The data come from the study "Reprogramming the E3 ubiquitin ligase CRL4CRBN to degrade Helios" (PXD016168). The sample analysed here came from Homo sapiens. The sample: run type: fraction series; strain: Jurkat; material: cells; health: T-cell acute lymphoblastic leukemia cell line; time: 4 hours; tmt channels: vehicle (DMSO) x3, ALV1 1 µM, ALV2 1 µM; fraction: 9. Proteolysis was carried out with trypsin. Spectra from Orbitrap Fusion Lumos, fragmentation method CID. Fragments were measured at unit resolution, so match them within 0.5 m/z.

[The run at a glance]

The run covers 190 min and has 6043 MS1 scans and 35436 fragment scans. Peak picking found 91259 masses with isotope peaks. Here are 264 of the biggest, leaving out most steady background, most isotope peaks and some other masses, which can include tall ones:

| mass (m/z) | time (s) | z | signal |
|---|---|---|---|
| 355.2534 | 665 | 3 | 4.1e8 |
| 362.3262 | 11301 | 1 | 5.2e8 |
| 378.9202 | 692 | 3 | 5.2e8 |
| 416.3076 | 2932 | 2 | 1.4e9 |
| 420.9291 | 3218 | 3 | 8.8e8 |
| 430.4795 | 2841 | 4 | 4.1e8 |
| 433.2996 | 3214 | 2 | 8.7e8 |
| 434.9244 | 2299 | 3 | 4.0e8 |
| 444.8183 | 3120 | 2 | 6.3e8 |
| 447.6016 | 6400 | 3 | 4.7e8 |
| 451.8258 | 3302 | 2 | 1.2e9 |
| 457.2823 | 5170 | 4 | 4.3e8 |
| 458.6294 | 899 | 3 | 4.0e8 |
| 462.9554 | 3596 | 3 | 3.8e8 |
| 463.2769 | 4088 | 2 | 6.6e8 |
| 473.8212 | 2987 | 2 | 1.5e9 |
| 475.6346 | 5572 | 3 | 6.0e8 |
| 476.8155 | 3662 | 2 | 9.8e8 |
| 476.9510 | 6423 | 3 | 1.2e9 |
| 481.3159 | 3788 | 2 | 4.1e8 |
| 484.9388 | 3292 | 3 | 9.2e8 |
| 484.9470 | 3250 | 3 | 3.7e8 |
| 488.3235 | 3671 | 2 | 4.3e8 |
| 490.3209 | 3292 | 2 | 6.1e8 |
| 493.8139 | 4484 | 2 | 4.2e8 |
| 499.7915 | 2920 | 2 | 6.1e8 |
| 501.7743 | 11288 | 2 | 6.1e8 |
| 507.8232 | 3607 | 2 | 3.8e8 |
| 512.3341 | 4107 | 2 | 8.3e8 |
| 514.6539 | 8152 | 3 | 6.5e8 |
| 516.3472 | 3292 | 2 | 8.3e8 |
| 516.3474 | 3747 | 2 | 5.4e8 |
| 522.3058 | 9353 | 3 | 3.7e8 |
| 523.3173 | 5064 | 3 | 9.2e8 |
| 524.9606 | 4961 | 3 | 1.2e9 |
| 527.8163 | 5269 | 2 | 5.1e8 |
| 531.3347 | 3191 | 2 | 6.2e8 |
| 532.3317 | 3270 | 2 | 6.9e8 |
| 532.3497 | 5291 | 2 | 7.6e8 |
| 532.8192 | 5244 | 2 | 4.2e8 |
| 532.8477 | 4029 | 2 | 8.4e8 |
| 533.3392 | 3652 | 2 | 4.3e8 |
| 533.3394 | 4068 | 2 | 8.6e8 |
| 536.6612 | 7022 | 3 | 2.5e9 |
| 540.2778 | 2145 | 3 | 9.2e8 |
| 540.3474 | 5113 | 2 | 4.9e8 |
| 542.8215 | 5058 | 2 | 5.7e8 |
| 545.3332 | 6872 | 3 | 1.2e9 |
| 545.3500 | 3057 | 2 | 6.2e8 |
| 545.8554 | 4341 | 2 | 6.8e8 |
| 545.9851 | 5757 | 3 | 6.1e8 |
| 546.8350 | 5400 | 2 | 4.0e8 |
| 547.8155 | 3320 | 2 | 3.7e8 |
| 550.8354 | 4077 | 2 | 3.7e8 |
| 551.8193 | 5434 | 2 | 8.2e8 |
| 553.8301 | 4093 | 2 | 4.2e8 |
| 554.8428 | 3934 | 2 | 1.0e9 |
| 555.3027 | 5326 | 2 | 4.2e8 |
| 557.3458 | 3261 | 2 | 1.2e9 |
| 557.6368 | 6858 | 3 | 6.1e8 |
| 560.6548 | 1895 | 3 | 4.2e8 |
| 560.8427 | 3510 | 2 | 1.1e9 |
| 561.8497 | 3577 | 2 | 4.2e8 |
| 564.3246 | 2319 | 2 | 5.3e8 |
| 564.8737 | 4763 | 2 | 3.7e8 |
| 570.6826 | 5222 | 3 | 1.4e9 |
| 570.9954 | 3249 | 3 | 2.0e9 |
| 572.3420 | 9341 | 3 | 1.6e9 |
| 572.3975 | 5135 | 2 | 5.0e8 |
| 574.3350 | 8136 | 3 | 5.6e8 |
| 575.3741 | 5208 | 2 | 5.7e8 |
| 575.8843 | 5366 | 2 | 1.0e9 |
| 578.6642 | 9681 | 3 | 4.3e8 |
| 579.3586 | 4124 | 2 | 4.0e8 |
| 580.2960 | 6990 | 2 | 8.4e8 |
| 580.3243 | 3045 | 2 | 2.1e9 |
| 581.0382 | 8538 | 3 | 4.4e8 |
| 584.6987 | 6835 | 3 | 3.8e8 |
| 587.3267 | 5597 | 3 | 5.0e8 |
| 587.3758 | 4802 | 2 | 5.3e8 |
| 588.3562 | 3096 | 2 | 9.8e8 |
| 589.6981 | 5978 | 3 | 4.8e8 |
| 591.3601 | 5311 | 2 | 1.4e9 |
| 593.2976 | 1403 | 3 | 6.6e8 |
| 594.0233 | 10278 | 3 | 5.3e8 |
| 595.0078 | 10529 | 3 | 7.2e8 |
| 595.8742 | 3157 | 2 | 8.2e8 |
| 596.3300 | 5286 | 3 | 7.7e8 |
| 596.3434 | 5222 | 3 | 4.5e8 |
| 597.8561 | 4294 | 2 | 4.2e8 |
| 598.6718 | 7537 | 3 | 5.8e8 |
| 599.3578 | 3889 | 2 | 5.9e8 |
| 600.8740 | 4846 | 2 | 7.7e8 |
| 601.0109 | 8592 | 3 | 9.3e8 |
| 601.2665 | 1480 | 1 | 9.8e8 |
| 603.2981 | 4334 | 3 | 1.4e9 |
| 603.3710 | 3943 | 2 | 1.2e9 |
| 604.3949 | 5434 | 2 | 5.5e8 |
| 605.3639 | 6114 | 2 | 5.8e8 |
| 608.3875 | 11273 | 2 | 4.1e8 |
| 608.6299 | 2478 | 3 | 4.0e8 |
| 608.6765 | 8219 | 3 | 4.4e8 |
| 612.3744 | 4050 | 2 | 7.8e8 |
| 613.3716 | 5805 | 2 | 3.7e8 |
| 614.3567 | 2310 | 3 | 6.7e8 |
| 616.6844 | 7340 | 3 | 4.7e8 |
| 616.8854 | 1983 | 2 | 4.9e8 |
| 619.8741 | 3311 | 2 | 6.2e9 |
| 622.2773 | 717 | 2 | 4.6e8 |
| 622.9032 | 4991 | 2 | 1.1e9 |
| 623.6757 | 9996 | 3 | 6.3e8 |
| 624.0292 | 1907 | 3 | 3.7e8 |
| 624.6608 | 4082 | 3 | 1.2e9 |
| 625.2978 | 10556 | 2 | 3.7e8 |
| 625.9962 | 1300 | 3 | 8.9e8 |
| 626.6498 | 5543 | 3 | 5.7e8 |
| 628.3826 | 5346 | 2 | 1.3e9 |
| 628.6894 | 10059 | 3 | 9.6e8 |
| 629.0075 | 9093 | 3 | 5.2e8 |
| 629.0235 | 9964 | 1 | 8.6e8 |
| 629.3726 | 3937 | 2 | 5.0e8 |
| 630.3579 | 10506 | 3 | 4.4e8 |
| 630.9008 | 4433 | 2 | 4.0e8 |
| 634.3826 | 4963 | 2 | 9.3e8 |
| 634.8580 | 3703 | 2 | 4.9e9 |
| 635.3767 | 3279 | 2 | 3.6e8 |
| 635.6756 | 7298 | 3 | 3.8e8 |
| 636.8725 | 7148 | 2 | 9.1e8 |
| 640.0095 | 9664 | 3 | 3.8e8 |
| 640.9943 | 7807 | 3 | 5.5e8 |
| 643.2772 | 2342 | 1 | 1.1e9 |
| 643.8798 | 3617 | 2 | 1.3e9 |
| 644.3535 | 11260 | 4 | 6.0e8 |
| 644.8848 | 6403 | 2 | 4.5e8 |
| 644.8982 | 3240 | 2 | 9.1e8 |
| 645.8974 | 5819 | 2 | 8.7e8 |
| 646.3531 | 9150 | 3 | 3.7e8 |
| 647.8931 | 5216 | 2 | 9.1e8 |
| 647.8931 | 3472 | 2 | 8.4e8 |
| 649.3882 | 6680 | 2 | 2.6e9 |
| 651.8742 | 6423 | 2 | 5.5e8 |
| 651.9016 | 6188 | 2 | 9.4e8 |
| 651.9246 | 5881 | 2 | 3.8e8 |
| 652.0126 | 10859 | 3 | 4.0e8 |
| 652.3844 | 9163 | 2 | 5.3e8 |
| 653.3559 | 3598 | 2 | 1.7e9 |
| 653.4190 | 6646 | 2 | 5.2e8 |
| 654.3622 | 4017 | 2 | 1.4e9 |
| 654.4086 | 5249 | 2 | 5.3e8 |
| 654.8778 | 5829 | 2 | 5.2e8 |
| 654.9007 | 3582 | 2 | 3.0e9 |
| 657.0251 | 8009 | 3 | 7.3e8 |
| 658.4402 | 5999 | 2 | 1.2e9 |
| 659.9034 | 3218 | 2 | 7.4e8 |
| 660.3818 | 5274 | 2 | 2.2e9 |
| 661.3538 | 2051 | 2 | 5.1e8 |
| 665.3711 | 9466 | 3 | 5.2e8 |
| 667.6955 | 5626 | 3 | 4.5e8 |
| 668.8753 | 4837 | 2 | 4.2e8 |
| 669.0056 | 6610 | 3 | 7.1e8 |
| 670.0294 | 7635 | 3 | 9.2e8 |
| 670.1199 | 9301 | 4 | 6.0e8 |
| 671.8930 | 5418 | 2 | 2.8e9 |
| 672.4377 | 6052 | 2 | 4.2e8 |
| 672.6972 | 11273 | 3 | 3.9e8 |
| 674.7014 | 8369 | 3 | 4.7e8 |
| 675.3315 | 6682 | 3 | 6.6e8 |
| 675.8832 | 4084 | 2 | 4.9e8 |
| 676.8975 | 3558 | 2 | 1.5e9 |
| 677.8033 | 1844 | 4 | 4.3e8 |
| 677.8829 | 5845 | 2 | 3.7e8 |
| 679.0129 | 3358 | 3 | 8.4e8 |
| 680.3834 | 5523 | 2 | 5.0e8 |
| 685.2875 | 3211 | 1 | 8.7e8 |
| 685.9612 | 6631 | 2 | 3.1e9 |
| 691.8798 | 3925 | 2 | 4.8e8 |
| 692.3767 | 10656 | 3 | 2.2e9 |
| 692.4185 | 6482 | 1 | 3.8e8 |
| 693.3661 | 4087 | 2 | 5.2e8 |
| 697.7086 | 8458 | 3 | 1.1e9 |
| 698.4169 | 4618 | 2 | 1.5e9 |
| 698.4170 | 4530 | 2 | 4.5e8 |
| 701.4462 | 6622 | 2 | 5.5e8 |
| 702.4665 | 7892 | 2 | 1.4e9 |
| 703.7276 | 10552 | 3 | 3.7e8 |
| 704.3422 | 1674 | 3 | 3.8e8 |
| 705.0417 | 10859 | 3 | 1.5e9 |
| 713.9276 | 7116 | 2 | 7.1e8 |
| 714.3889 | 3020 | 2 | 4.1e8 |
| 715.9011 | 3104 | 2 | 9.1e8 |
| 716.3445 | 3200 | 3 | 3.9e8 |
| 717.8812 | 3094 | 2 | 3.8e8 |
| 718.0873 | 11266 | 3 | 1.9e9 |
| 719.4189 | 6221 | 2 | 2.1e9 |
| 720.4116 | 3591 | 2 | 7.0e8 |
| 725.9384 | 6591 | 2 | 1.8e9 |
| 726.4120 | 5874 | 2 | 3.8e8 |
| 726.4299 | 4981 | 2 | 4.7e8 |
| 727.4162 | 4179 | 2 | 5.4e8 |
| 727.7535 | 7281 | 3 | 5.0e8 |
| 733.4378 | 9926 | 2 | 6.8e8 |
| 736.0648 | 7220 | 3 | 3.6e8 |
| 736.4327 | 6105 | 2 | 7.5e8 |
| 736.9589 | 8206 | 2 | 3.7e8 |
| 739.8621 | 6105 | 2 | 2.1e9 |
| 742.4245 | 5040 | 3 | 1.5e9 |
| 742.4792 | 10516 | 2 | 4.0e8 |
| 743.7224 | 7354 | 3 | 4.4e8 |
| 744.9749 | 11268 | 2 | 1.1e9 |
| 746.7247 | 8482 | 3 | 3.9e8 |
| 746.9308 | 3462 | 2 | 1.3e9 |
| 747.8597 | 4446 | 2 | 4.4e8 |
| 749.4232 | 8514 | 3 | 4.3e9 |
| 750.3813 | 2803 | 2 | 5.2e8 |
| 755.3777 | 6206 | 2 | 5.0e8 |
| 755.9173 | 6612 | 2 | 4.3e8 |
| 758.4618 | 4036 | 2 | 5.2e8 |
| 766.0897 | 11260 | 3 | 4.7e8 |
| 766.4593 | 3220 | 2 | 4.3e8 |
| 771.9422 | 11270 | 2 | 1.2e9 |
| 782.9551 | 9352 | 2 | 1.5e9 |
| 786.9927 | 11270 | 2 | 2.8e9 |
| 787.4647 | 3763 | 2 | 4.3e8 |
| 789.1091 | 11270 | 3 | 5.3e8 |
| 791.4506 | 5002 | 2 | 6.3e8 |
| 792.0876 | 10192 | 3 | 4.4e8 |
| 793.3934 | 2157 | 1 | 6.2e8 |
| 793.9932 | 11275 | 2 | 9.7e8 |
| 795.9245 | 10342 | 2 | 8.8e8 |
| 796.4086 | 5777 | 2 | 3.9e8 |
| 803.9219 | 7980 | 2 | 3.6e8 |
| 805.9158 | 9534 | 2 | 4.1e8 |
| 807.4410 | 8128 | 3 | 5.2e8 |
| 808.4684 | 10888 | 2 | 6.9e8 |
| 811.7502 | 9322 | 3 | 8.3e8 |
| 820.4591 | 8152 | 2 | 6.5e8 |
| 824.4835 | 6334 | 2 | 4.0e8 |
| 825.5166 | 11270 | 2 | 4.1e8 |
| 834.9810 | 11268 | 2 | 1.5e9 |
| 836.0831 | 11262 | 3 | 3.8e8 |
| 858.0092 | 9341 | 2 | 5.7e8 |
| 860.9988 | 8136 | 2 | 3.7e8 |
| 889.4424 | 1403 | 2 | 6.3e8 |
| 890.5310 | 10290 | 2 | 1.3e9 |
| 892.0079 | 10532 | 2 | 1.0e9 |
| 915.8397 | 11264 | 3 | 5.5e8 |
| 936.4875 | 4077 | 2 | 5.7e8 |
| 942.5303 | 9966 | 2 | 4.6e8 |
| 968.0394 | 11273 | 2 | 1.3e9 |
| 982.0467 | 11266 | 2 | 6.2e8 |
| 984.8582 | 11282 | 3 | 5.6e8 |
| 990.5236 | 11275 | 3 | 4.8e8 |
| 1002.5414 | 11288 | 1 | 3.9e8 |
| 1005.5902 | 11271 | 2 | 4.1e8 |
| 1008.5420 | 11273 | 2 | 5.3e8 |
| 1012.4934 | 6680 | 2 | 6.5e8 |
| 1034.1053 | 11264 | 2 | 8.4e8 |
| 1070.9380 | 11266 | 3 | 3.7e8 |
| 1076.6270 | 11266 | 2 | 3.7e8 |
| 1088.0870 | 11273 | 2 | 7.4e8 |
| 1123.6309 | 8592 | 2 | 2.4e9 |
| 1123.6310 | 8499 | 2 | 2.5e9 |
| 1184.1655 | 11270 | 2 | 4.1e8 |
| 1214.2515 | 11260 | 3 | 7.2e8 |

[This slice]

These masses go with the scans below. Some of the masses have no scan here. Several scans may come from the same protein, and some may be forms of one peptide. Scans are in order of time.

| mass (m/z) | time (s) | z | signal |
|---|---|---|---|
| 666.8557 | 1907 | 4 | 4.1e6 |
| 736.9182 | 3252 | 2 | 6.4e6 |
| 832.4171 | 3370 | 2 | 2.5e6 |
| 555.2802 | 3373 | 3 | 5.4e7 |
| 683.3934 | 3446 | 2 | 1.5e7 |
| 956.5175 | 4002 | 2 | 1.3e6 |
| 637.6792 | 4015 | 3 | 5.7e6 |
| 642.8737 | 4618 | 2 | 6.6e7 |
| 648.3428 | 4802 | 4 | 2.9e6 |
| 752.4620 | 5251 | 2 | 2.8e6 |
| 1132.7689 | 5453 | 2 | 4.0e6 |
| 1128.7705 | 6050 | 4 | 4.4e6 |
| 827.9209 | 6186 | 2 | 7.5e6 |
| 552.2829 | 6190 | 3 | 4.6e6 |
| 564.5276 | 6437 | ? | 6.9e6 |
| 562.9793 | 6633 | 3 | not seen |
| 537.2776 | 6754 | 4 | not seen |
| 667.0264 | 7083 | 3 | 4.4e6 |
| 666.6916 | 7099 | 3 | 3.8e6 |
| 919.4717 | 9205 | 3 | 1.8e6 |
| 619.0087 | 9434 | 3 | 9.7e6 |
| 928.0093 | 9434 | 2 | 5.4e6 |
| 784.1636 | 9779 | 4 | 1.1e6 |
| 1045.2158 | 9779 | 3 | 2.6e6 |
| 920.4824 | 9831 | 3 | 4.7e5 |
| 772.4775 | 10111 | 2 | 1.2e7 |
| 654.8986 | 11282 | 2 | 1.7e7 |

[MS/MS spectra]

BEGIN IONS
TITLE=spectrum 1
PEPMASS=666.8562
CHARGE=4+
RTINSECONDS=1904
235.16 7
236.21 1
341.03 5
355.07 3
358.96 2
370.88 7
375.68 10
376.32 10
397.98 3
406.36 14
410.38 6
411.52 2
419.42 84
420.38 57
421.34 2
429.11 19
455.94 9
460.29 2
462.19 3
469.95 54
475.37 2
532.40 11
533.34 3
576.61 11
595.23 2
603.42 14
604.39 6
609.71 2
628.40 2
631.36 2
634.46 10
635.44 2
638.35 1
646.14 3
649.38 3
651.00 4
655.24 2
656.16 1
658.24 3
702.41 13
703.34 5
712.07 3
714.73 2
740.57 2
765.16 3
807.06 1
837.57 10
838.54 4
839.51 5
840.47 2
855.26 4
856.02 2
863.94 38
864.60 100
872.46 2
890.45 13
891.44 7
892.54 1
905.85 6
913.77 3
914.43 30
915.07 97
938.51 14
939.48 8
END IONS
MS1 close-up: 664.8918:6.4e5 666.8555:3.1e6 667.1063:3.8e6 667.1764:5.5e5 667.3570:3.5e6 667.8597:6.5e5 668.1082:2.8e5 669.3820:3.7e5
Peak identities:
376.32  y(1)+
532.40  y(3)+
603.42  y(4)+
370.88  y(5)++
837.57  y(6)+
419.42  y(6)++
765.16  y(13)++
863.94  y(15)++
576.61  y(15)+++
913.77  y(16)++
460.29  b(2)+
702.41  b(4)+
839.51  b(5)+
938.51  b(6)+
469.95  b(6)++
914.43  b(15)++
533.34  y(3)+ isotope
604.39  y(4)+ isotope
703.34  b(4)+ isotope
838.54  y(6)+ isotope
840.47  b(5)+ isotope
939.48  b(6)+ isotope
Putative peptide: (+229.16)-TENQHVPTTSSSLTDPHAGVK(+229.16)
P(correct): 99%
Protein: Cyclin-dependent kinase 13 (CDK13, Q14004)

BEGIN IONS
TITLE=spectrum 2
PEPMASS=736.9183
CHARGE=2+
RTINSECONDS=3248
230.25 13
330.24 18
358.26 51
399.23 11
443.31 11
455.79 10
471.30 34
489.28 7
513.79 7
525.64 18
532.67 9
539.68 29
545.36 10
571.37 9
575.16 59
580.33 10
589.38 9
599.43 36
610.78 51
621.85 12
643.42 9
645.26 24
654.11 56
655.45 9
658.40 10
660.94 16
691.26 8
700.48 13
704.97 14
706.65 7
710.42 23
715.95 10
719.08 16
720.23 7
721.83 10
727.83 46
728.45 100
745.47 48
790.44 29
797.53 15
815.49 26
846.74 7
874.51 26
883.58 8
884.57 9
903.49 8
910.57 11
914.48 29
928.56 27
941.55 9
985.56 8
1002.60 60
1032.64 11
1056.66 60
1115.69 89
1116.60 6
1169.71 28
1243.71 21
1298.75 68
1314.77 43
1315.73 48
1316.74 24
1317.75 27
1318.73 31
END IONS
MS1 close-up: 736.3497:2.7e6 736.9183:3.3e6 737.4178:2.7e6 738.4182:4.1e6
Peak identities:
545.36  y(4)+
658.40  y(5)+
745.47  y(6)+
874.51  y(7)+
1002.60  y(8)+
1115.69  y(9)+
358.26  b(1)+
471.30  b(2)+
599.43  b(3)+
815.49  b(5)+
928.56  b(6)+
1056.66  b(7)+
1169.71  b(8)+
1298.75  b(9)+
399.23  y(3)-H2O+
985.56  y(8)-NH3+
710.42  b(4)-H2O+
797.53  b(5)-H2O+
910.57  b(6)-H2O+
330.24  a(1)+
443.31  a(2)+
571.37  a(3)+
700.48  a(4)+
727.83  precursor-H2O++
1116.60  y(9)+ isotope
Putative peptide: (+229.16)-QLQESLQIER
P(correct): 99%
Protein: Centromere-associated protein E (CENPE, Q02224)

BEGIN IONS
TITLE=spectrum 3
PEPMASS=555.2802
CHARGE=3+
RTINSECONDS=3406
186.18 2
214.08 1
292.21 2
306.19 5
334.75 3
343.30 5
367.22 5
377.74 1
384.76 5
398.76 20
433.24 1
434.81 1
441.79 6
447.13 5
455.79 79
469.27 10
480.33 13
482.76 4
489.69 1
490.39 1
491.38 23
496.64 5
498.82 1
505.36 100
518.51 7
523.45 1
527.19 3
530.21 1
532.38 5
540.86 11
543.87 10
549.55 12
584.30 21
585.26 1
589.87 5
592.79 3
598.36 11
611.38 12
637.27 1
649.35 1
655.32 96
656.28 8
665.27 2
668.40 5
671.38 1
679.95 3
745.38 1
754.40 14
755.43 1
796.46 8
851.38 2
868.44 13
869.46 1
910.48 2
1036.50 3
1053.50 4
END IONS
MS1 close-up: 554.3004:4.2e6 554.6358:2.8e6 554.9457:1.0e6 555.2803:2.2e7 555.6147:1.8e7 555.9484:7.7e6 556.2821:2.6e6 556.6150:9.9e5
Peak identities:
306.19  y(2)+
469.27  y(3)+
584.30  y(4)+
655.32  y(5)+
754.40  y(6)+
868.44  y(7)+
1053.50  y(9)+
527.19  y(9)++
592.79  y(10)++
367.22  b(1)+
480.33  b(2)+
611.38  b(3)+
668.40  b(4)+
334.75  b(4)++
796.46  b(5)+
398.76  b(5)++
910.48  b(6)+
455.79  b(6)++
505.36  b(7)++
540.86  b(8)++
598.36  b(9)++
679.95  b(10)++
1036.50  y(9)-NH3+
549.55  precursor-H2O+++
585.26  y(4)+ isotope
656.28  y(5)+ isotope
755.43  y(6)+ isotope
869.46  y(7)+ isotope
Putative peptide: (+229.16)-HIMGQNVADYMR
P(correct): 99%
Protein: Large ribosomal subunit protein uL18 (RPL5, P46777)

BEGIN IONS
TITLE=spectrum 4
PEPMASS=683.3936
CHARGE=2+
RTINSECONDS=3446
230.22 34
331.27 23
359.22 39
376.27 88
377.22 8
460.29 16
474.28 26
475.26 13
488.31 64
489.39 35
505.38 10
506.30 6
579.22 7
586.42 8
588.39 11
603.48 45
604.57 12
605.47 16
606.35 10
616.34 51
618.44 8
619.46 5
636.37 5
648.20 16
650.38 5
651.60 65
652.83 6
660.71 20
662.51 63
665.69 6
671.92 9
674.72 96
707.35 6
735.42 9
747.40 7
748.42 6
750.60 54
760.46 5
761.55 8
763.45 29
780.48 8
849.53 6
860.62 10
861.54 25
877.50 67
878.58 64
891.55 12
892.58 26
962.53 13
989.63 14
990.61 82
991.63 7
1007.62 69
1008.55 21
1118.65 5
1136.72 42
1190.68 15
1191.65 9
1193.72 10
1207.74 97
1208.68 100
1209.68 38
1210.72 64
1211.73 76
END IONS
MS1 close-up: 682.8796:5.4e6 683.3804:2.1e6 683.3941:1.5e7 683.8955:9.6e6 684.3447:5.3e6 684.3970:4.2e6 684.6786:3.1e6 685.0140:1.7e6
Peak identities:
376.27  y(1)+
603.48  y(3)+
750.60  y(4)+
878.58  y(5)+
1007.62  y(6)+
359.22  b(1)+
488.31  b(2)+
616.34  b(3)+
763.45  b(4)+
877.50  b(5)+
990.61  b(6)+
586.42  y(3)-NH3+
861.54  y(5)-NH3+
989.63  y(6)-H2O+
331.27  a(1)+
460.29  a(2)+
588.39  a(3)+
735.42  a(4)+
849.53  a(5)+
962.53  a(6)+
674.72  precursor-H2O++
377.22  y(1)+ isotope
604.57  y(3)+ isotope
991.63  b(6)+ isotope
1008.55  y(6)+ isotope
Putative peptide: (+229.16)-EEQFNIK(+229.16)
P(correct): 99%
Protein: Centromere-associated protein E (CENPE, Q02224)

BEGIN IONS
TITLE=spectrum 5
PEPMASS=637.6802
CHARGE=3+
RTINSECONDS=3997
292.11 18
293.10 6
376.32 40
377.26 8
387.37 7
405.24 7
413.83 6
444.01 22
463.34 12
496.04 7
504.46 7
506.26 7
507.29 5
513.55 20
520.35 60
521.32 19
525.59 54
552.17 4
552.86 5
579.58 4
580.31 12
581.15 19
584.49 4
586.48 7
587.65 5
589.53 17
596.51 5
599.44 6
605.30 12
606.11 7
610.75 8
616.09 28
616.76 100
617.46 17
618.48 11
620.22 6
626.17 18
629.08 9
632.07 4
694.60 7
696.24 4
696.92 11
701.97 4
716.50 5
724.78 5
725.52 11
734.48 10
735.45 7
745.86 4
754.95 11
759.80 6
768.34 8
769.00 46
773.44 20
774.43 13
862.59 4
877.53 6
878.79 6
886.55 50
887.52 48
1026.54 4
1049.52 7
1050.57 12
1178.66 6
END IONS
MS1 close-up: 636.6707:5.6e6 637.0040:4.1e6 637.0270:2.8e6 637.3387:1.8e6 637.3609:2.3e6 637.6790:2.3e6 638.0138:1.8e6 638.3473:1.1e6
Peak identities:
376.32  y(1)+
463.34  y(2)+
520.35  y(3)+
734.48  y(5)+
862.59  y(6)+
513.55  y(7)++
773.44  b(5)+
886.55  b(6)+
444.01  b(6)++
1049.52  b(7)+
525.59  b(7)++
589.53  b(8)++
617.46  y(4)-H2O+
580.31  b(8)-H2O++
377.26  y(1)+ isotope
521.32  y(3)+ isotope
Putative peptide: (+229.16)-TDNNVIYQVDGSK(+229.16)
P(correct): 99%
Protein: Centromere-associated protein E (CENPE, Q02224)

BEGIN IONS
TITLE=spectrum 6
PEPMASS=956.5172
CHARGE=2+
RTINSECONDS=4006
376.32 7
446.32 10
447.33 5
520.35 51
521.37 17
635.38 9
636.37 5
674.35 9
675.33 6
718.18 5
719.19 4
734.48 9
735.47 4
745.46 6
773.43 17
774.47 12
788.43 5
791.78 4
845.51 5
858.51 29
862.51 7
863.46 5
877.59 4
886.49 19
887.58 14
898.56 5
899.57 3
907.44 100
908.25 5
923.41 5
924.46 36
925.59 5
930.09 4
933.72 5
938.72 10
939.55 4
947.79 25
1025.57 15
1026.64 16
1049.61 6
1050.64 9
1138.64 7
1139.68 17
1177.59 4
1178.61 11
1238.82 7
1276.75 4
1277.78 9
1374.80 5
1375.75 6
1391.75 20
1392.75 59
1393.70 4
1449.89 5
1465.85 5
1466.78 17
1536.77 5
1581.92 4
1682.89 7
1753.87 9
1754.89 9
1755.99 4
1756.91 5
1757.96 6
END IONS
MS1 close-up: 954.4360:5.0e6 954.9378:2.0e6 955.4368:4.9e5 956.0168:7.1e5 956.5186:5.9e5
Peak identities:
376.32  y(1)+
520.35  y(3)+
635.38  y(4)+
734.48  y(5)+
862.51  y(6)+
1025.57  y(7)+
1138.64  y(8)+
1465.85  y(11)+
446.32  b(2)+
674.35  b(4)+
773.43  b(5)+
886.49  b(6)+
1049.61  b(7)+
1177.59  b(8)+
1276.75  b(9)+
1391.75  b(10)+
845.51  y(6)-NH3+
1374.80  b(10)-NH3+
745.46  a(5)+
858.51  a(6)+
947.79  precursor-NH3++
521.37  y(3)+ isotope
636.37  y(4)+ isotope
735.47  y(5)+ isotope
863.46  y(6)+ isotope
Putative peptide: (+229.16)-TDNNVIYQVDGSK(+229.16) isolated at M+1
P(correct): 90%
Not ruled out: (+229.16)-TDNNVIYQ(+0.98)VDGSK(+229.16) - 5%
A deamidated peptide is hard to tell from a heavier isotope of the unmodified one.
Protein: Centromere-associated protein E (CENPE, Q02224)

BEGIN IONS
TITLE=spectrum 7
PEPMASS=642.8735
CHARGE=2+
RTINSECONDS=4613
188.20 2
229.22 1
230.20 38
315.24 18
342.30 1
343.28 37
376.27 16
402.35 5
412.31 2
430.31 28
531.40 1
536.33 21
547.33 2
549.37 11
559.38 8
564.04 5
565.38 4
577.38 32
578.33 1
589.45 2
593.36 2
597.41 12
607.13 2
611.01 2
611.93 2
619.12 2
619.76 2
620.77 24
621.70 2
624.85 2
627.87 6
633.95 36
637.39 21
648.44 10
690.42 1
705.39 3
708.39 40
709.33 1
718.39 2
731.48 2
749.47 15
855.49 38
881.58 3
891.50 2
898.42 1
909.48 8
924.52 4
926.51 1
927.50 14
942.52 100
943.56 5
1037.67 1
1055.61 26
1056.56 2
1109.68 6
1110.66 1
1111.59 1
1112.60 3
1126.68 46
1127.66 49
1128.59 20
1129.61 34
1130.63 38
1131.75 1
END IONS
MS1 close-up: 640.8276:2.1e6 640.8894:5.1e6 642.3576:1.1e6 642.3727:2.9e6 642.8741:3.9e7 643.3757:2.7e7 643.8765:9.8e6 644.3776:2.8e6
Peak identities:
376.27  y(1)+
536.33  y(2)+
637.39  y(3)+
708.39  y(4)+
855.49  y(5)+
942.52  y(6)+
343.28  b(1)+
430.31  b(2)+
577.38  b(3)+
648.44  b(4)+
749.47  b(5)+
909.48  b(6)+
924.52  y(6)-H2O+
412.31  b(2)-H2O+
559.38  b(3)-H2O+
731.48  b(5)-H2O+
891.50  b(6)-H2O+
315.24  a(1)+
402.35  a(2)+
549.37  a(3)+
881.58  a(6)+
633.95  precursor-H2O++
578.33  b(3)+ isotope
709.33  y(4)+ isotope
943.56  y(6)+ isotope
Putative peptide: (+229.16)-LSFATC(+57.02)K(+229.16)
P(correct): 99%
Protein: Protein Mis18-alpha (MIS18A, Q9NYP9)

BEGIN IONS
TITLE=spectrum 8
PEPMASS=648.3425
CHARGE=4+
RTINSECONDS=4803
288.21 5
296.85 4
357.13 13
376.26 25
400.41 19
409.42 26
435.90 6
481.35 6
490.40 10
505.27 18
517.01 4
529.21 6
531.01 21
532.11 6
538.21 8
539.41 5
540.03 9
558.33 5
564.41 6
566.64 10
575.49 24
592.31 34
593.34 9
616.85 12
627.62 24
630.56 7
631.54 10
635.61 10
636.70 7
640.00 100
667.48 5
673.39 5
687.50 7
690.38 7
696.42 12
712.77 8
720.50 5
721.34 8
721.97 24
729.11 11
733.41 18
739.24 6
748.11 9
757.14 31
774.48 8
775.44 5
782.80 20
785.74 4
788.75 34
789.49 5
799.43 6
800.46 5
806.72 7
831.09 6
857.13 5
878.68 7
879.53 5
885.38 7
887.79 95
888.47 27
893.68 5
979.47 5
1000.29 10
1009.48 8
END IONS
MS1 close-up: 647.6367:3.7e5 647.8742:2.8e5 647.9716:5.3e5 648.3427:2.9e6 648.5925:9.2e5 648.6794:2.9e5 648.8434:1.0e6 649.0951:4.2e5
Peak identities:
376.26  y(1)+
505.27  y(2)+
592.31  y(3)+
409.42  y(5)++
640.00  y(9)++
721.34  y(10)++
757.14  y(11)++
538.21  y(12)+++
857.13  y(13)++
788.75  y(19)+++
979.47  b(9)+
490.40  b(9)++
540.03  b(10)++
575.49  b(11)++
831.09  b(15)++
887.79  b(16)++
1000.29  b(18)++
799.43  y(5)-H2O+
531.01  b(10)-H2O++
696.42  b(13)-H2O++ or b(19)+++
593.34  y(3)+ isotope
Putative peptide: NLDAVHDITVAYPHNIPQSEK(+229.16)
P(correct): 99%
Protein: Lysocardiolipin acyltransferase 1 (LCLAT1, Q6UWP7)

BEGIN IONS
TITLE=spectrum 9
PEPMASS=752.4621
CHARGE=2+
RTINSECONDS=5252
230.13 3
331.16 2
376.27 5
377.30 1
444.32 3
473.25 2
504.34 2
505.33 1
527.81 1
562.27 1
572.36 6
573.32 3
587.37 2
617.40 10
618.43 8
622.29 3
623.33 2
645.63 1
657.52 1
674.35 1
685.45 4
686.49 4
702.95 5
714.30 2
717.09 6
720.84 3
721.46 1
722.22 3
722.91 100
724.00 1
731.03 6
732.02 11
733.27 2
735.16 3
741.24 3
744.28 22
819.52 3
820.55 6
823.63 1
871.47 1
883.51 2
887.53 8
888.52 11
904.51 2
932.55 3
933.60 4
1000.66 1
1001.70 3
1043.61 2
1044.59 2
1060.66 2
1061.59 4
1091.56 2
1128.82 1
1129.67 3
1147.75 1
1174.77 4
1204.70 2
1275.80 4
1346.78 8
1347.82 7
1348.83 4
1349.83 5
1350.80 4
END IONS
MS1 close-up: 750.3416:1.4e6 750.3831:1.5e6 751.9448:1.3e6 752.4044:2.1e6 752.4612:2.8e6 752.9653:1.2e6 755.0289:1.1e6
Peak identities:
376.27  y(1)+
504.34  y(2)+
617.40  y(3)+
819.52  y(5)+
932.55  y(6)+
444.32  b(2)+
572.36  b(3)+
685.45  b(4)+
887.53  b(6)+
1043.61  y(7)-NH3+
744.28  precursor-NH3++
377.30  y(1)+ isotope
Putative peptide: (+229.16)-TIQISDIQK(+229.16)
P(correct): 99%
Protein: Centromere-associated protein E (CENPE, Q02224)

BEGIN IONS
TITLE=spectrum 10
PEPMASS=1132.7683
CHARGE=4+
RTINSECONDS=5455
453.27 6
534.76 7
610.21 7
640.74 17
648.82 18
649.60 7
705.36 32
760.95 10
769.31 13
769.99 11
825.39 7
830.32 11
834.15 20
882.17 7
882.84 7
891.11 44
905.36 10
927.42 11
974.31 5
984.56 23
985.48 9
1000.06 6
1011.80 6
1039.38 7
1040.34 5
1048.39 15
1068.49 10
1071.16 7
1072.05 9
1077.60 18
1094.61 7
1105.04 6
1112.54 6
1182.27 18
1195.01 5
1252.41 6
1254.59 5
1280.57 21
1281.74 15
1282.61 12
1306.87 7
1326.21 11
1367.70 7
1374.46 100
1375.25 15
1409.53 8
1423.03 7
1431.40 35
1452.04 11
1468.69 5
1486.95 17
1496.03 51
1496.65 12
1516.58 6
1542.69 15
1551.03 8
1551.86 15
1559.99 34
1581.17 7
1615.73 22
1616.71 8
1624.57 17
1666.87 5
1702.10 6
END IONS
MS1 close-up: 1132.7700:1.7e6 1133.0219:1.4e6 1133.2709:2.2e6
Peak identities:
830.32  y(7)+
927.42  y(8)+
984.56  y(9)+
1112.54  y(10)+
1280.57  y(12)+
640.74  y(12)++
1367.70  y(13)+
1468.69  y(14)+
1039.38  y(19)++
1105.04  y(20)++
1374.46  y(26)++
1431.40  y(27)++
1496.03  y(28)++
1559.99  y(29)++
1702.10  y(32)++
905.36  b(5)+
453.27  b(5)++
1068.49  b(6)+
534.76  b(6)++
648.82  b(9)++
1409.53  b(10)+
705.36  b(10)++
769.31  b(11)++
1666.87  b(12)+
834.15  b(12)++
891.11  b(13)++
1624.57  b(27)++
1252.41  b(33)+++
1486.95  y(28)-H2O++
1182.27  b(8)+ or b(30)+++
1551.03  y(29)-H2O++ or y(29)-NH3++
985.48  y(9)+ isotope
1281.74  y(12)+ isotope
Putative peptide: (+229.16)-M(+15.99)HNYNYGGNLQENPSGPSLMHGQTWTSPAQGPGYSQGYR isolated at M+1
P(correct): 75%
Not ruled out: (+229.16)-M(+15.99)HNYNYGGNLQEN(+0.98)PSGPSLMHGQTWTSPAQGPGYSQGYR - 20%
A deamidated peptide is hard to tell from a heavier isotope of the unmodified one.
Protein: Cyclin-dependent kinase 13 (CDK13, Q14004)

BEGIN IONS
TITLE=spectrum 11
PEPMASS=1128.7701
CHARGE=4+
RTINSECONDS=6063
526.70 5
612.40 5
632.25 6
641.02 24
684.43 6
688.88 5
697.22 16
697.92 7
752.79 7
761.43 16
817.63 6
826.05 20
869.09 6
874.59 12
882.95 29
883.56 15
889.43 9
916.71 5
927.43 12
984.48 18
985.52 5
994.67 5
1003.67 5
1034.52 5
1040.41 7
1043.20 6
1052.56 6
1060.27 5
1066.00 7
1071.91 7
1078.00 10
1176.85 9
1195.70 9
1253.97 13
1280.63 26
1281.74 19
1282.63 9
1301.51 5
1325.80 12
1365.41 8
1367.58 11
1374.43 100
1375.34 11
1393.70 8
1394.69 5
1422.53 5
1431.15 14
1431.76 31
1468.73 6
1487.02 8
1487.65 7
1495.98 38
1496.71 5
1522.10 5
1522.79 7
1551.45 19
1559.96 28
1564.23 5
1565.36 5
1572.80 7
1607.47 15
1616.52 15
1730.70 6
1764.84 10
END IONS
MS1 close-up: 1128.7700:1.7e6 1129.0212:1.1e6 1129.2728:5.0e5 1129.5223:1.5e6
Peak identities:
927.43  y(8)+
984.48  y(9)+
1367.58  y(13)+
684.43  y(13)++
1468.73  y(14)+
1253.97  y(23)++
1325.80  y(25)++
1374.43  y(26)++
1431.15  y(27)++
1495.98  y(28)++
1559.96  y(29)++
612.40  b(3)+
889.43  b(5)+
1052.56  b(6)+
526.70  b(6)++
1393.70  b(10)+
697.22  b(10)++
761.43  b(11)++
826.05  b(12)++
1764.84  b(13)+
882.95  b(13)++
1003.67  b(16)++
1572.80  b(26)++
1176.85  b(30)+++
1195.70  b(31)+++
1034.52  b(6)-H2O+
641.02  b(9)++ or y(12)++
1078.00  y(30)+++ or b(27)+++
1280.63  y(12)+ or b(9)+
1607.47  b(27)-H2O++ or y(30)-H2O++
1616.52  y(30)++ or b(27)++
985.52  y(9)+ isotope
1394.69  b(10)+ isotope
Putative peptide: (+229.16)-MHNYNYGGNLQENPSGPSLMHGQTWTSPAQGPGYSQGYR isolated at M+1
P(correct): 85%
Protein: Cyclin-dependent kinase 13 (CDK13, Q14004)

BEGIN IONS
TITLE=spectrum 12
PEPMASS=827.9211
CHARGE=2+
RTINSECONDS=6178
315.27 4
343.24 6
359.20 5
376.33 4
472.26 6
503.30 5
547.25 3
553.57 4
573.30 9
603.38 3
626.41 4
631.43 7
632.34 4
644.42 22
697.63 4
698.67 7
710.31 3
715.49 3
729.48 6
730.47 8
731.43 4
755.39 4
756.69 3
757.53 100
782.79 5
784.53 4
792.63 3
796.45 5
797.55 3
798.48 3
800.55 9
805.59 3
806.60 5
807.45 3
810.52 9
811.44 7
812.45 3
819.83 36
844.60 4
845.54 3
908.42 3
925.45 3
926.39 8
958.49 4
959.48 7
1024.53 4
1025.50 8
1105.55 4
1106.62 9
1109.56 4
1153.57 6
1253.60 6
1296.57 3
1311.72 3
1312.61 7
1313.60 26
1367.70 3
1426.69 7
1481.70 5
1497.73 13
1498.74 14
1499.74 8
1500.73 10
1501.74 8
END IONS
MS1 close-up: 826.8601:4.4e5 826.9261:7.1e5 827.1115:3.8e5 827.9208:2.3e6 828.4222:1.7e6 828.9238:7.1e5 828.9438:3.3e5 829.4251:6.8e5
Peak identities:
925.45  y(7)+
1024.53  y(8)+
1312.61  y(10)+
343.24  b(1)+
503.30  b(2)+
631.43  b(3)+
730.47  b(4)+
844.60  b(5)+
958.49  b(6)+
1105.55  b(7)+
908.42  y(7)-NH3+
315.27  a(1)+
603.38  a(3)+
819.83  precursor-NH3++
731.43  b(4)+ isotope
Putative peptide: (+229.16)-IC(+57.02)QVNNFFNNR
P(correct): 99%
Protein: Centromere-associated protein E (CENPE, Q02224)

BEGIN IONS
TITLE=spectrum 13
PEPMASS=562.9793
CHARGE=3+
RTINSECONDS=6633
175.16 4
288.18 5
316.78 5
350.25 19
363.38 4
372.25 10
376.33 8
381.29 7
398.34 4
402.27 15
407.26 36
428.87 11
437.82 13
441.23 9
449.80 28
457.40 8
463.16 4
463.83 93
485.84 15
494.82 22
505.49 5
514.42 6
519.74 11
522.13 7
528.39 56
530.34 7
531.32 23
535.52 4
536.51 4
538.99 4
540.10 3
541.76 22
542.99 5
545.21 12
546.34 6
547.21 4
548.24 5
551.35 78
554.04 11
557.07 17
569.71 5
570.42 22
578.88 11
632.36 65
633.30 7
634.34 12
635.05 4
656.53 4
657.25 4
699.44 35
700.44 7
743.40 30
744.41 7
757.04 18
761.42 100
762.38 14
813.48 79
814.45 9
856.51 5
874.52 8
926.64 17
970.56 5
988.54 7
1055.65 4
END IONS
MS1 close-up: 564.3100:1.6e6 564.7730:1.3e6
Peak identities:
175.16  y(1)+
288.18  y(2)+
402.27  y(3)+
531.32  y(4)+
632.36  y(5)+
316.78  y(5)++
761.42  y(6)+
381.29  y(6)++
874.52  y(7)+
437.82  y(7)++
988.54  y(8)+
494.82  y(8)++
457.40  b(2)+
570.42  b(3)+
699.44  b(4)+
350.25  b(4)++
813.48  b(5)+
407.26  b(5)++
926.64  b(6)+
463.83  b(6)++
1055.65  b(7)+
528.39  b(7)++
578.88  b(8)++
757.04  b(11)++
743.40  y(6)-H2O+
372.25  y(6)-H2O++
856.51  y(7)-H2O+
428.87  y(7)-H2O++
970.56  y(8)-H2O+
485.84  y(8)-H2O++
634.34  b(9)-H2O++
557.07  precursor-H2O+++
633.30  y(5)+ isotope
762.38  y(6)+ isotope
814.45  b(5)+ isotope
Putative peptide: (+229.16)-LNLENIETENIR
P(correct): 99%
Protein: Centromere-associated protein E (CENPE, Q02224)

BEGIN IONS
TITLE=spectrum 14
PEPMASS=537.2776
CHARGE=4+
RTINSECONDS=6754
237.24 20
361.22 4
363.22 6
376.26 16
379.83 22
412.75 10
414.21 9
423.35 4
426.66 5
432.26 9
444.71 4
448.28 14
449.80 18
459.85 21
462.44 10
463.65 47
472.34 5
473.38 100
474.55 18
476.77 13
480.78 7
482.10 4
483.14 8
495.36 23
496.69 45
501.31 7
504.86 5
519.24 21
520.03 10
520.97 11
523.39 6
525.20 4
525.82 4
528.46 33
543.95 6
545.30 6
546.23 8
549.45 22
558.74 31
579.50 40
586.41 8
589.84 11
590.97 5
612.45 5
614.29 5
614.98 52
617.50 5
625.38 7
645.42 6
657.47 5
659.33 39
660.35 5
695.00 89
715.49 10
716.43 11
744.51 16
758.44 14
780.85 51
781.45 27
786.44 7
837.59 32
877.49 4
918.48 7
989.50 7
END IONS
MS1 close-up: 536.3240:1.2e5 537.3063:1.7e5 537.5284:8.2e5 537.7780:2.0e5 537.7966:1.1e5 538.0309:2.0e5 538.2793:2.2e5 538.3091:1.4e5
Peak identities:
376.26  y(1)+
473.38  y(2)+
237.24  y(2)++
586.41  y(3)+
715.49  y(4)+
462.44  y(6)++
543.95  y(7)++
579.50  y(8)++
614.98  y(9)++
695.00  y(10)++
463.65  y(10)+++
744.51  y(11)++
496.69  y(11)+++
546.23  b(5)+
659.33  b(6)+
758.44  b(7)+
379.83  b(7)++
918.48  b(8)+
459.85  b(8)++
989.50  b(9)+
495.36  b(9)++
612.45  b(11)++
716.43  b(13)++
780.85  b(14)++
837.59  b(15)++
474.55  y(2)+ isotope
660.35  b(6)+ isotope
Putative peptide: IEGDMIVC(+57.02)AAYAHELPK(+229.16)
P(correct): 99%
Protein: Large ribosomal subunit protein uL18 (RPL5, P46777)

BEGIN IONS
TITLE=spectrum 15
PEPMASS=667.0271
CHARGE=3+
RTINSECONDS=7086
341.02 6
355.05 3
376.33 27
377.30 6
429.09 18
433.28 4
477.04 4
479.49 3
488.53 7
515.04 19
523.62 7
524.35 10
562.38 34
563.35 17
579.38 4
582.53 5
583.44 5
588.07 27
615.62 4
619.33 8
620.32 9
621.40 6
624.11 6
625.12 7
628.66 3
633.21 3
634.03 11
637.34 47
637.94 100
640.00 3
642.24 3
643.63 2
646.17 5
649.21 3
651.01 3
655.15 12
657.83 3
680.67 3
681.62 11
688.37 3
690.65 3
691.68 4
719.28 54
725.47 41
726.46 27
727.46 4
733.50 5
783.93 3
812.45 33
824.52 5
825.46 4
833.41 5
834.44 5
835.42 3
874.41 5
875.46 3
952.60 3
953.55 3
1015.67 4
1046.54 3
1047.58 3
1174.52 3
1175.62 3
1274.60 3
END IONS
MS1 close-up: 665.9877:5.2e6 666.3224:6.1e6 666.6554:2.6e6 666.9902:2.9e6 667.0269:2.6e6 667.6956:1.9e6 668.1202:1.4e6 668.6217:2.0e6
Peak identities:
376.33  y(1)+
562.38  y(2)+
725.47  y(3)+
824.52  y(4)+
952.60  y(5)+
688.37  b(4)+
874.41  b(6)+
1046.54  b(8)+
1174.52  b(9)+
588.07  b(9)++
637.34  b(10)++
719.28  b(11)++
429.09  b(6)-H2O++
515.04  b(8)-H2O++
377.30  y(1)+ isotope
875.46  b(6)+ isotope
Putative peptide: (+229.16)-EESLGETAQVYWK(+229.16) isolated at M+1
P(correct): 85%
Not ruled out: (+229.16)-EESLGETAQ(+0.98)VYWK(+229.16) - 10%
A deamidated peptide is hard to tell from a heavier isotope of the unmodified one.
Protein: Centromere-associated protein E (CENPE, Q02224)

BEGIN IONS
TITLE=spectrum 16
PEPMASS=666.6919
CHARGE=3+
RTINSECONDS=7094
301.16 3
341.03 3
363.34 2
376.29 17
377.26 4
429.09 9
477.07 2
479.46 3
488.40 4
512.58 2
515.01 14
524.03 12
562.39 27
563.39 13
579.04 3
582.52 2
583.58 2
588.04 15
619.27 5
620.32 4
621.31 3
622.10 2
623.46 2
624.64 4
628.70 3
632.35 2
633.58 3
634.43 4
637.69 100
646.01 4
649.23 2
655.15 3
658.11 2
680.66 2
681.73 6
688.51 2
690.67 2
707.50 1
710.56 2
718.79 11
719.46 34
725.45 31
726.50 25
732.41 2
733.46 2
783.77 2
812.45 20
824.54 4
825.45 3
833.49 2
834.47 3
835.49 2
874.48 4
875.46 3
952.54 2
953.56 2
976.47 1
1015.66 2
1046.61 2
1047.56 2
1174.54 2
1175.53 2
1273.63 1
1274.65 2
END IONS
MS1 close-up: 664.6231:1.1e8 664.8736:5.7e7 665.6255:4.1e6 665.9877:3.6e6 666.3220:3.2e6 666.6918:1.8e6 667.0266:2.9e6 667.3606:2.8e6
Peak identities:
376.29  y(1)+
562.39  y(2)+
725.45  y(3)+
363.34  y(3)++
824.54  y(4)+
874.48  b(6)+
1046.61  b(8)+
524.03  b(8)++
588.04  b(9)++
637.69  b(10)++
718.79  b(11)++
429.09  b(6)-H2O++
479.46  b(7)-H2O++
515.01  b(8)-H2O++
377.26  y(1)+ isotope
563.39  y(2)+ isotope
875.46  b(6)+ isotope
1047.56  b(8)+ isotope
Putative peptide: (+229.16)-EESLGETAQVYWK(+229.16)
P(correct): 99%
Protein: Centromere-associated protein E (CENPE, Q02224)

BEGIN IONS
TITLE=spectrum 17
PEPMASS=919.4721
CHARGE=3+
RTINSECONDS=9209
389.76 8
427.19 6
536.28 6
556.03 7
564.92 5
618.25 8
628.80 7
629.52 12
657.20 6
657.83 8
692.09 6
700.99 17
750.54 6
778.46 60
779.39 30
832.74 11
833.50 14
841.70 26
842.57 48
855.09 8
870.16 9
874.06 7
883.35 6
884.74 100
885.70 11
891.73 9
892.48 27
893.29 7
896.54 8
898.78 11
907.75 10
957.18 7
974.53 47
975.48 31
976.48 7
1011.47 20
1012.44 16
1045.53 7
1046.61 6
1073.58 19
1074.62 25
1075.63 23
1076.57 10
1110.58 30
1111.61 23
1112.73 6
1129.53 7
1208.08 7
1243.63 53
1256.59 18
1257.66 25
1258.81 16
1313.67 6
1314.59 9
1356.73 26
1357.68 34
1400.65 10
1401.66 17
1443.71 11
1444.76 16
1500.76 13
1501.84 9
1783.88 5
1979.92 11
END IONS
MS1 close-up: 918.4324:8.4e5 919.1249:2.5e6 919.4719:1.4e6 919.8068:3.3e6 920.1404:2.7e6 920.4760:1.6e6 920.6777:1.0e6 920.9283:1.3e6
Peak identities:
778.46  y(7)+
389.76  y(7)++
974.53  y(9)+
1045.53  y(10)+
1256.59  y(12)+
628.80  y(12)++
1313.67  y(13)+
657.83  y(13)++
1400.65  y(14)+
700.99  y(14)++
750.54  y(15)++
1208.08  y(23)++
618.25  b(4)+
896.54  b(6)+
1011.47  b(7)+
1110.58  b(8)+
1257.66  b(9)+
1356.73  b(10)+
1443.71  b(11)+
1500.76  b(12)+
536.28  y(5)-NH3+
692.09  y(14)-H2O++
779.39  y(7)+ isotope
975.48  y(9)+ isotope
1012.44  b(7)+ isotope
1046.61  y(10)+ isotope
1111.61  b(8)+ isotope
1258.81  b(9)+ isotope
1501.84  b(12)+ isotope
Putative peptide: (+229.16)-IGAFYDDVFVSGPNAPVPQSGHPR
P(correct): 99%
Protein: Zinc finger protein 40 (HIVEP1, P15822)

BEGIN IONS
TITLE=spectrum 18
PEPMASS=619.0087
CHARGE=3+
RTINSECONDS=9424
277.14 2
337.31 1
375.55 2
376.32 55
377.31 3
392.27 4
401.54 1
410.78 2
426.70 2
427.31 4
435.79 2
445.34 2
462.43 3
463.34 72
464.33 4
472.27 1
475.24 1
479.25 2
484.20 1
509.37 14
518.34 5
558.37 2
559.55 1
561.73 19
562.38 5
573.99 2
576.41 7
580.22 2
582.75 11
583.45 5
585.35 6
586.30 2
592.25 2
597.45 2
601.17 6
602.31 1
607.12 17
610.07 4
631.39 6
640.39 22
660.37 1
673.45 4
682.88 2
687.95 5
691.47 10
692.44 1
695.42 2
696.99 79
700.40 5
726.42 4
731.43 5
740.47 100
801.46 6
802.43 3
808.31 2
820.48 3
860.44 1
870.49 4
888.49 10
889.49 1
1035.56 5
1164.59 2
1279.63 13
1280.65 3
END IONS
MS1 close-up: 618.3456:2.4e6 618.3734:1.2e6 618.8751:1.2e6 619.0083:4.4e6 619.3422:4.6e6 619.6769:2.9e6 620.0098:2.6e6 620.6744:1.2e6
Peak identities:
376.32  y(1)+
463.34  y(2)+
576.41  y(3)+
691.47  y(4)+
820.48  y(5)+
472.27  b(2)+
585.35  b(3)+
700.40  b(4)+
801.46  b(5)+
888.49  b(6)+
1035.56  b(7)+
518.34  b(7)++
1164.59  b(8)+
582.75  b(8)++
1279.63  b(9)+
640.39  b(9)++
696.99  b(10)++
740.47  b(11)++
558.37  y(3)-H2O+
673.45  y(4)-H2O+
870.49  b(6)-H2O+
435.79  b(6)-H2O++
509.37  b(7)-H2O++
631.39  b(9)-H2O++
687.95  b(10)-H2O++
731.43  b(11)-H2O++
377.31  y(1)+ isotope
464.33  y(2)+ isotope
586.30  b(3)+ isotope
692.44  y(4)+ isotope
889.49  b(6)+ isotope
1280.65  b(9)+ isotope
Putative peptide: (+229.16)-ELLDTSFEDLSK(+229.16)
P(correct): 99%
Protein: Ribonuclease P protein subunit p38 (RPP38, P78345)

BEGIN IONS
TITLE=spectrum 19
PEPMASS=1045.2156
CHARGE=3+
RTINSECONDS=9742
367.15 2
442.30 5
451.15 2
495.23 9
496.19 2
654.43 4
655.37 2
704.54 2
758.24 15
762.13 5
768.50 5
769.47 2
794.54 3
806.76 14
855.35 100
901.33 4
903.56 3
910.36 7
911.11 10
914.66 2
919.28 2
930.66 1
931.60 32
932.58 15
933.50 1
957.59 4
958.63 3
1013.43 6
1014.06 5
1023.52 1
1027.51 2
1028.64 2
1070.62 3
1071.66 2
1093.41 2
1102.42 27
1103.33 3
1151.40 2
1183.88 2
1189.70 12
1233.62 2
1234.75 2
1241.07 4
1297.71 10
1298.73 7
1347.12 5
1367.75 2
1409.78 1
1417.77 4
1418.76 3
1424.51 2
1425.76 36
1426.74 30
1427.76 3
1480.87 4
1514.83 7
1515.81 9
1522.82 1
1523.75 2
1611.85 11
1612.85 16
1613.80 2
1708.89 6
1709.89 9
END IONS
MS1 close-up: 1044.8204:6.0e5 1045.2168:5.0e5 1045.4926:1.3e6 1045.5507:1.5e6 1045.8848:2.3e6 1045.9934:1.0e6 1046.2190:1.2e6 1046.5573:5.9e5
Peak identities:
794.54  y(7)+
957.59  y(8)+
1070.62  y(9)+
1417.77  y(12)+
1514.83  y(13)+
758.24  y(13)++
1611.85  y(14)+
806.76  y(14)++
1708.89  y(15)+
855.35  y(15)++
1102.42  y(20)++
1183.88  y(21)++
442.30  b(2)+
654.43  b(4)+
768.50  b(5)+
931.60  b(6)+
1028.64  b(7)+
1297.71  b(10)+
1425.76  b(11)+
1522.82  b(12)+
903.56  a(6)+
655.37  b(4)+ isotope
769.47  b(5)+ isotope
932.58  b(6)+ isotope
958.63  y(8)+ isotope
1071.66  y(9)+ isotope
1418.76  y(12)+ isotope
1426.74  b(11)+ isotope
1523.75  b(12)+ isotope
Putative peptide: (+229.16)-LVPDNYPPGDQPPPPSYIYGAQHLLR
P(correct): 99%
Protein: MSL complex subunit 3 (MSL3, Q8N5Y2) (or a close relative)

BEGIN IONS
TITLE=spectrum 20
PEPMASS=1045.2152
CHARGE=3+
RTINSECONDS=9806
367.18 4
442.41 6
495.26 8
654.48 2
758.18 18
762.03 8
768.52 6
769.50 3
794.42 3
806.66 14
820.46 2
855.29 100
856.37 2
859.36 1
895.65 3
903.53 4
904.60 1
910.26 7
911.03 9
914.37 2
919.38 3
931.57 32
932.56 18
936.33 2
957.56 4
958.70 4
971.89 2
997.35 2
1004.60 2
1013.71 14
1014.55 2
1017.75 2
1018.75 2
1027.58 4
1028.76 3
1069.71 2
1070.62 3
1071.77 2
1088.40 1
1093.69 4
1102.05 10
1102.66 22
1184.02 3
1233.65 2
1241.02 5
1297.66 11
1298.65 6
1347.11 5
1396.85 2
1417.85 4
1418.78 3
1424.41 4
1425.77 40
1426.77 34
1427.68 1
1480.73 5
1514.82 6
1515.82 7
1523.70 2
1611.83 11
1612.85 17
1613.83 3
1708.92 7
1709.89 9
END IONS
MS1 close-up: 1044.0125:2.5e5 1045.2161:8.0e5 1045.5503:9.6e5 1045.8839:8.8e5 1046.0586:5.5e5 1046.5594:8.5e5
The same precursor as scan 19. Shared peaks include that scan's y(12)+, y(13)+, y(13)++, y(14)+, y(14)++, y(15)+, y(15)++ and y(20)++.
Peak identities:
794.42  y(7)+
957.56  y(8)+
1070.62  y(9)+
1417.85  y(12)+
1514.82  y(13)+
758.18  y(13)++
1611.83  y(14)+
806.66  y(14)++
1708.92  y(15)+
855.29  y(15)++
1102.05  y(20)++
442.41  b(2)+
654.48  b(4)+
768.52  b(5)+
931.57  b(6)+
1297.66  b(10)+
1425.77  b(11)+
903.53  a(6)+
769.50  b(5)+ isotope
932.56  b(6)+ isotope
1071.77  y(9)+ isotope
1418.78  y(12)+ isotope
1426.77  b(11)+ isotope
1515.82  y(13)+ isotope
1709.89  y(15)+ isotope
Putative peptide: (+229.16)-LVPDNYPPGDQPPPPSYIYGAQHLLR
P(correct): 99%
Protein: MSL complex subunit 3 (MSL3, Q8N5Y2) (or a close relative)

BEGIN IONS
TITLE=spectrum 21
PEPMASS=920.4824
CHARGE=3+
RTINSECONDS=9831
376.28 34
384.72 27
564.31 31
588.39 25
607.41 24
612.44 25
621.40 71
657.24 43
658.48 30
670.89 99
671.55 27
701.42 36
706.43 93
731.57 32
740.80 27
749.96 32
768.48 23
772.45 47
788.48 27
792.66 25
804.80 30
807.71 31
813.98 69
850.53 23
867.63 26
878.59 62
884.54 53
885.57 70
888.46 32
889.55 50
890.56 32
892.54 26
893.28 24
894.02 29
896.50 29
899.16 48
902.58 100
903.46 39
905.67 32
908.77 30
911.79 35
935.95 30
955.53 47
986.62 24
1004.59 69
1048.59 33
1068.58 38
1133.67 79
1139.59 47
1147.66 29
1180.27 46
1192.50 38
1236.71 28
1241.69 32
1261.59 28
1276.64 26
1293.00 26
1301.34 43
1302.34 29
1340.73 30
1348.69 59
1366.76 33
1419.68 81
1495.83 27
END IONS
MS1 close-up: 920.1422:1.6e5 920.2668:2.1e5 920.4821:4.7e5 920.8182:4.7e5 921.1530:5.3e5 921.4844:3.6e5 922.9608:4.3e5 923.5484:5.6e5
Peak identities:
788.48  y(6)+
889.55  y(7)+
1004.59  y(8)+
1133.67  y(9)+
1261.59  y(10)+
1348.69  y(11)+
1419.68  y(12)+
896.50  y(15)++
768.48  b(5)+
384.72  b(5)++
1241.69  b(9)+
621.40  b(9)++
1340.73  b(10)+
670.89  b(10)++
706.43  b(11)++
749.96  b(12)++
813.98  b(13)++
878.59  b(14)++
935.95  b(15)++
1180.27  b(19)++
1236.71  b(20)++
986.62  b(16)++ or y(8)-H2O+
890.56  y(7)+ isotope
Putative peptide: (+229.16)-RPLGDSLSWVASQEDTNC(+57.02)ILLR
P(correct): 99%
Protein: Protein Mis18-alpha (MIS18A, Q9NYP9)

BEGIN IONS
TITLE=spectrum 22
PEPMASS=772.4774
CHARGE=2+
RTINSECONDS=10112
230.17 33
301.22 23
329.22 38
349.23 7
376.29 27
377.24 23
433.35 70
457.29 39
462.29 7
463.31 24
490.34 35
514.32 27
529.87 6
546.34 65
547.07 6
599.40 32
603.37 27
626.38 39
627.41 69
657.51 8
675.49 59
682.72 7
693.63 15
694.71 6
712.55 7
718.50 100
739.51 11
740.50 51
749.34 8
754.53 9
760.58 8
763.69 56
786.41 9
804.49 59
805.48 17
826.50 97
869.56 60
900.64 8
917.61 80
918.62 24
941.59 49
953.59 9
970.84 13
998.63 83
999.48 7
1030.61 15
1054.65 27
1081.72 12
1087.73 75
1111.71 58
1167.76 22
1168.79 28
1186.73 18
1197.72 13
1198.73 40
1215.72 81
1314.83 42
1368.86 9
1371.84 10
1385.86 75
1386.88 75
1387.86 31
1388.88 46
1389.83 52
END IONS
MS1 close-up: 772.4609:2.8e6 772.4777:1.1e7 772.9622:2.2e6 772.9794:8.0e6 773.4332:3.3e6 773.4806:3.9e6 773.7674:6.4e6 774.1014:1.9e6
Peak identities:
376.29  y(1)+
433.35  y(2)+
546.34  y(3)+
675.49  y(4)+
804.49  y(5)+
917.61  y(6)+
1030.61  y(7)+
1087.73  y(8)+
1215.72  y(9)+
329.22  b(1)+
457.29  b(2)+
514.32  b(3)+
627.41  b(4)+
740.50  b(5)+
869.56  b(6)+
998.63  b(7)+
1111.71  b(8)+
1168.79  b(9)+
657.51  y(4)-H2O+
786.41  y(5)-H2O+
900.64  y(6)-NH3+
1197.72  y(9)-H2O+
301.22  a(1)+
712.55  a(5)+
599.40  a(4)+ or y(9)-H2O++
763.69  precursor-H2O++
805.48  y(5)+ isotope
918.62  y(6)+ isotope
999.48  b(7)+ isotope
Putative peptide: (+229.16)-VQGLLEEIGK(+229.16)
P(correct): 99%
Protein: Centromere-associated protein E (CENPE, Q02224)

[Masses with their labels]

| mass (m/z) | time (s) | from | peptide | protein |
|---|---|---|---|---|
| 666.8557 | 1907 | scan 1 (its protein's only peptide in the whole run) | (+229.16)-TENQHVPTTSSSLTDPHAGVK(+229.16) | CDK13 (rests on one peptide) |
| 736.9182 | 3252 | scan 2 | (+229.16)-QLQESLQIER | CENPE |
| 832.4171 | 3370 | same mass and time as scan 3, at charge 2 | (+229.16)-HIMGQNVADYMR | RPL5 |
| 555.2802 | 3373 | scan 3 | (+229.16)-HIMGQNVADYMR | RPL5 |
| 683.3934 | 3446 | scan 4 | (+229.16)-EEQFNIK(+229.16) | CENPE |
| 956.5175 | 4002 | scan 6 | (+229.16)-TDNNVIYQVDGSK(+229.16) isolated at M+1 | CENPE |
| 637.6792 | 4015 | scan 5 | (+229.16)-TDNNVIYQVDGSK(+229.16) | CENPE |
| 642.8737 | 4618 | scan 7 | (+229.16)-LSFATC(+57.02)K(+229.16) | MIS18A |
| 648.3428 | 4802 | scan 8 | NLDAVHDITVAYPHNIPQSEK(+229.16) | LCLAT1 |
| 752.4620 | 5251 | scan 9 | (+229.16)-TIQISDIQK(+229.16) | CENPE |
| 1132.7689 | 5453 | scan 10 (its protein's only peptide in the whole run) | (+229.16)-M(+15.99)HNYNYGGNLQENPSGPSLMHGQTWTSPAQGPGYSQGYR isolated at M+1 (uncertain) | CDK13 (rests on one peptide) |
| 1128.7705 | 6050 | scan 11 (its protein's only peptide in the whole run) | (+229.16)-MHNYNYGGNLQENPSGPSLMHGQTWTSPAQGPGYSQGYR isolated at M+1 | CDK13 (rests on one peptide) |
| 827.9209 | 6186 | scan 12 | (+229.16)-IC(+57.02)QVNNFFNNR | CENPE |
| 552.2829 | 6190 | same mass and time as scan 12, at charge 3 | (+229.16)-IC(+57.02)QVNNFFNNR | CENPE |
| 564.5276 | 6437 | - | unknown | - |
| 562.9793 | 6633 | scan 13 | (+229.16)-LNLENIETENIR | CENPE |
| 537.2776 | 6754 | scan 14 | IEGDMIVC(+57.02)AAYAHELPK(+229.16) | RPL5 |
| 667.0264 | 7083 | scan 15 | (+229.16)-EESLGETAQVYWK(+229.16) isolated at M+1 | CENPE |
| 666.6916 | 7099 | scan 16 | (+229.16)-EESLGETAQVYWK(+229.16) | CENPE |
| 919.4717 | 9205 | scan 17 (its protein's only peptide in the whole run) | (+229.16)-IGAFYDDVFVSGPNAPVPQSGHPR | HIVEP1 (rests on one peptide) |
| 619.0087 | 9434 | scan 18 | (+229.16)-ELLDTSFEDLSK(+229.16) | RPP38 |
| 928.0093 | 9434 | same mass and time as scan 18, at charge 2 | (+229.16)-ELLDTSFEDLSK(+229.16) | RPP38 |
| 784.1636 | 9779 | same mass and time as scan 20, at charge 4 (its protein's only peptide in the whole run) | (+229.16)-LVPDNYPPGDQPPPPSYIYGAQHLLR | MSL3 (or a close relative) (rests on one peptide) |
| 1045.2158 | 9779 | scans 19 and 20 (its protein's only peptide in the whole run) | (+229.16)-LVPDNYPPGDQPPPPSYIYGAQHLLR | MSL3 (or a close relative) (rests on one peptide) |
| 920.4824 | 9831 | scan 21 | (+229.16)-RPLGDSLSWVASQEDTNC(+57.02)ILLR | MIS18A |
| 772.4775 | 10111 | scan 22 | (+229.16)-VQGLLEEIGK(+229.16) | CENPE |
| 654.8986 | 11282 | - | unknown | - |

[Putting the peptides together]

- Scans 1, 10 and 11: 2 peptides of Cyclin-dependent kinase 13 (CDK13, Q14004). These scans cover residues 1279-1299 and 1457-1495 of its 1512 residues.
- Scans 2, 4, 5, 6, 9, 12, 13, 15, 16 and 22: 8 peptides of Centromere-associated protein E (CENPE, Q02224). These scans cover residues 20-45, 791-800, 936-945, 1532-1538, 1658-1669, 1951-1959 and 2296-2306 of its 2701 residues.
- Scans 3 and 14: 2 peptides of Large ribosomal subunit protein uL18 (RPL5, P46777). These scans cover residues 69-85 and 198-209 of its 297 residues.
- Scans 7 and 21: 2 peptides of Protein Mis18-alpha (MIS18A, Q9NYP9). These scans cover residues 90-111 and 226-232 of its 233 residues.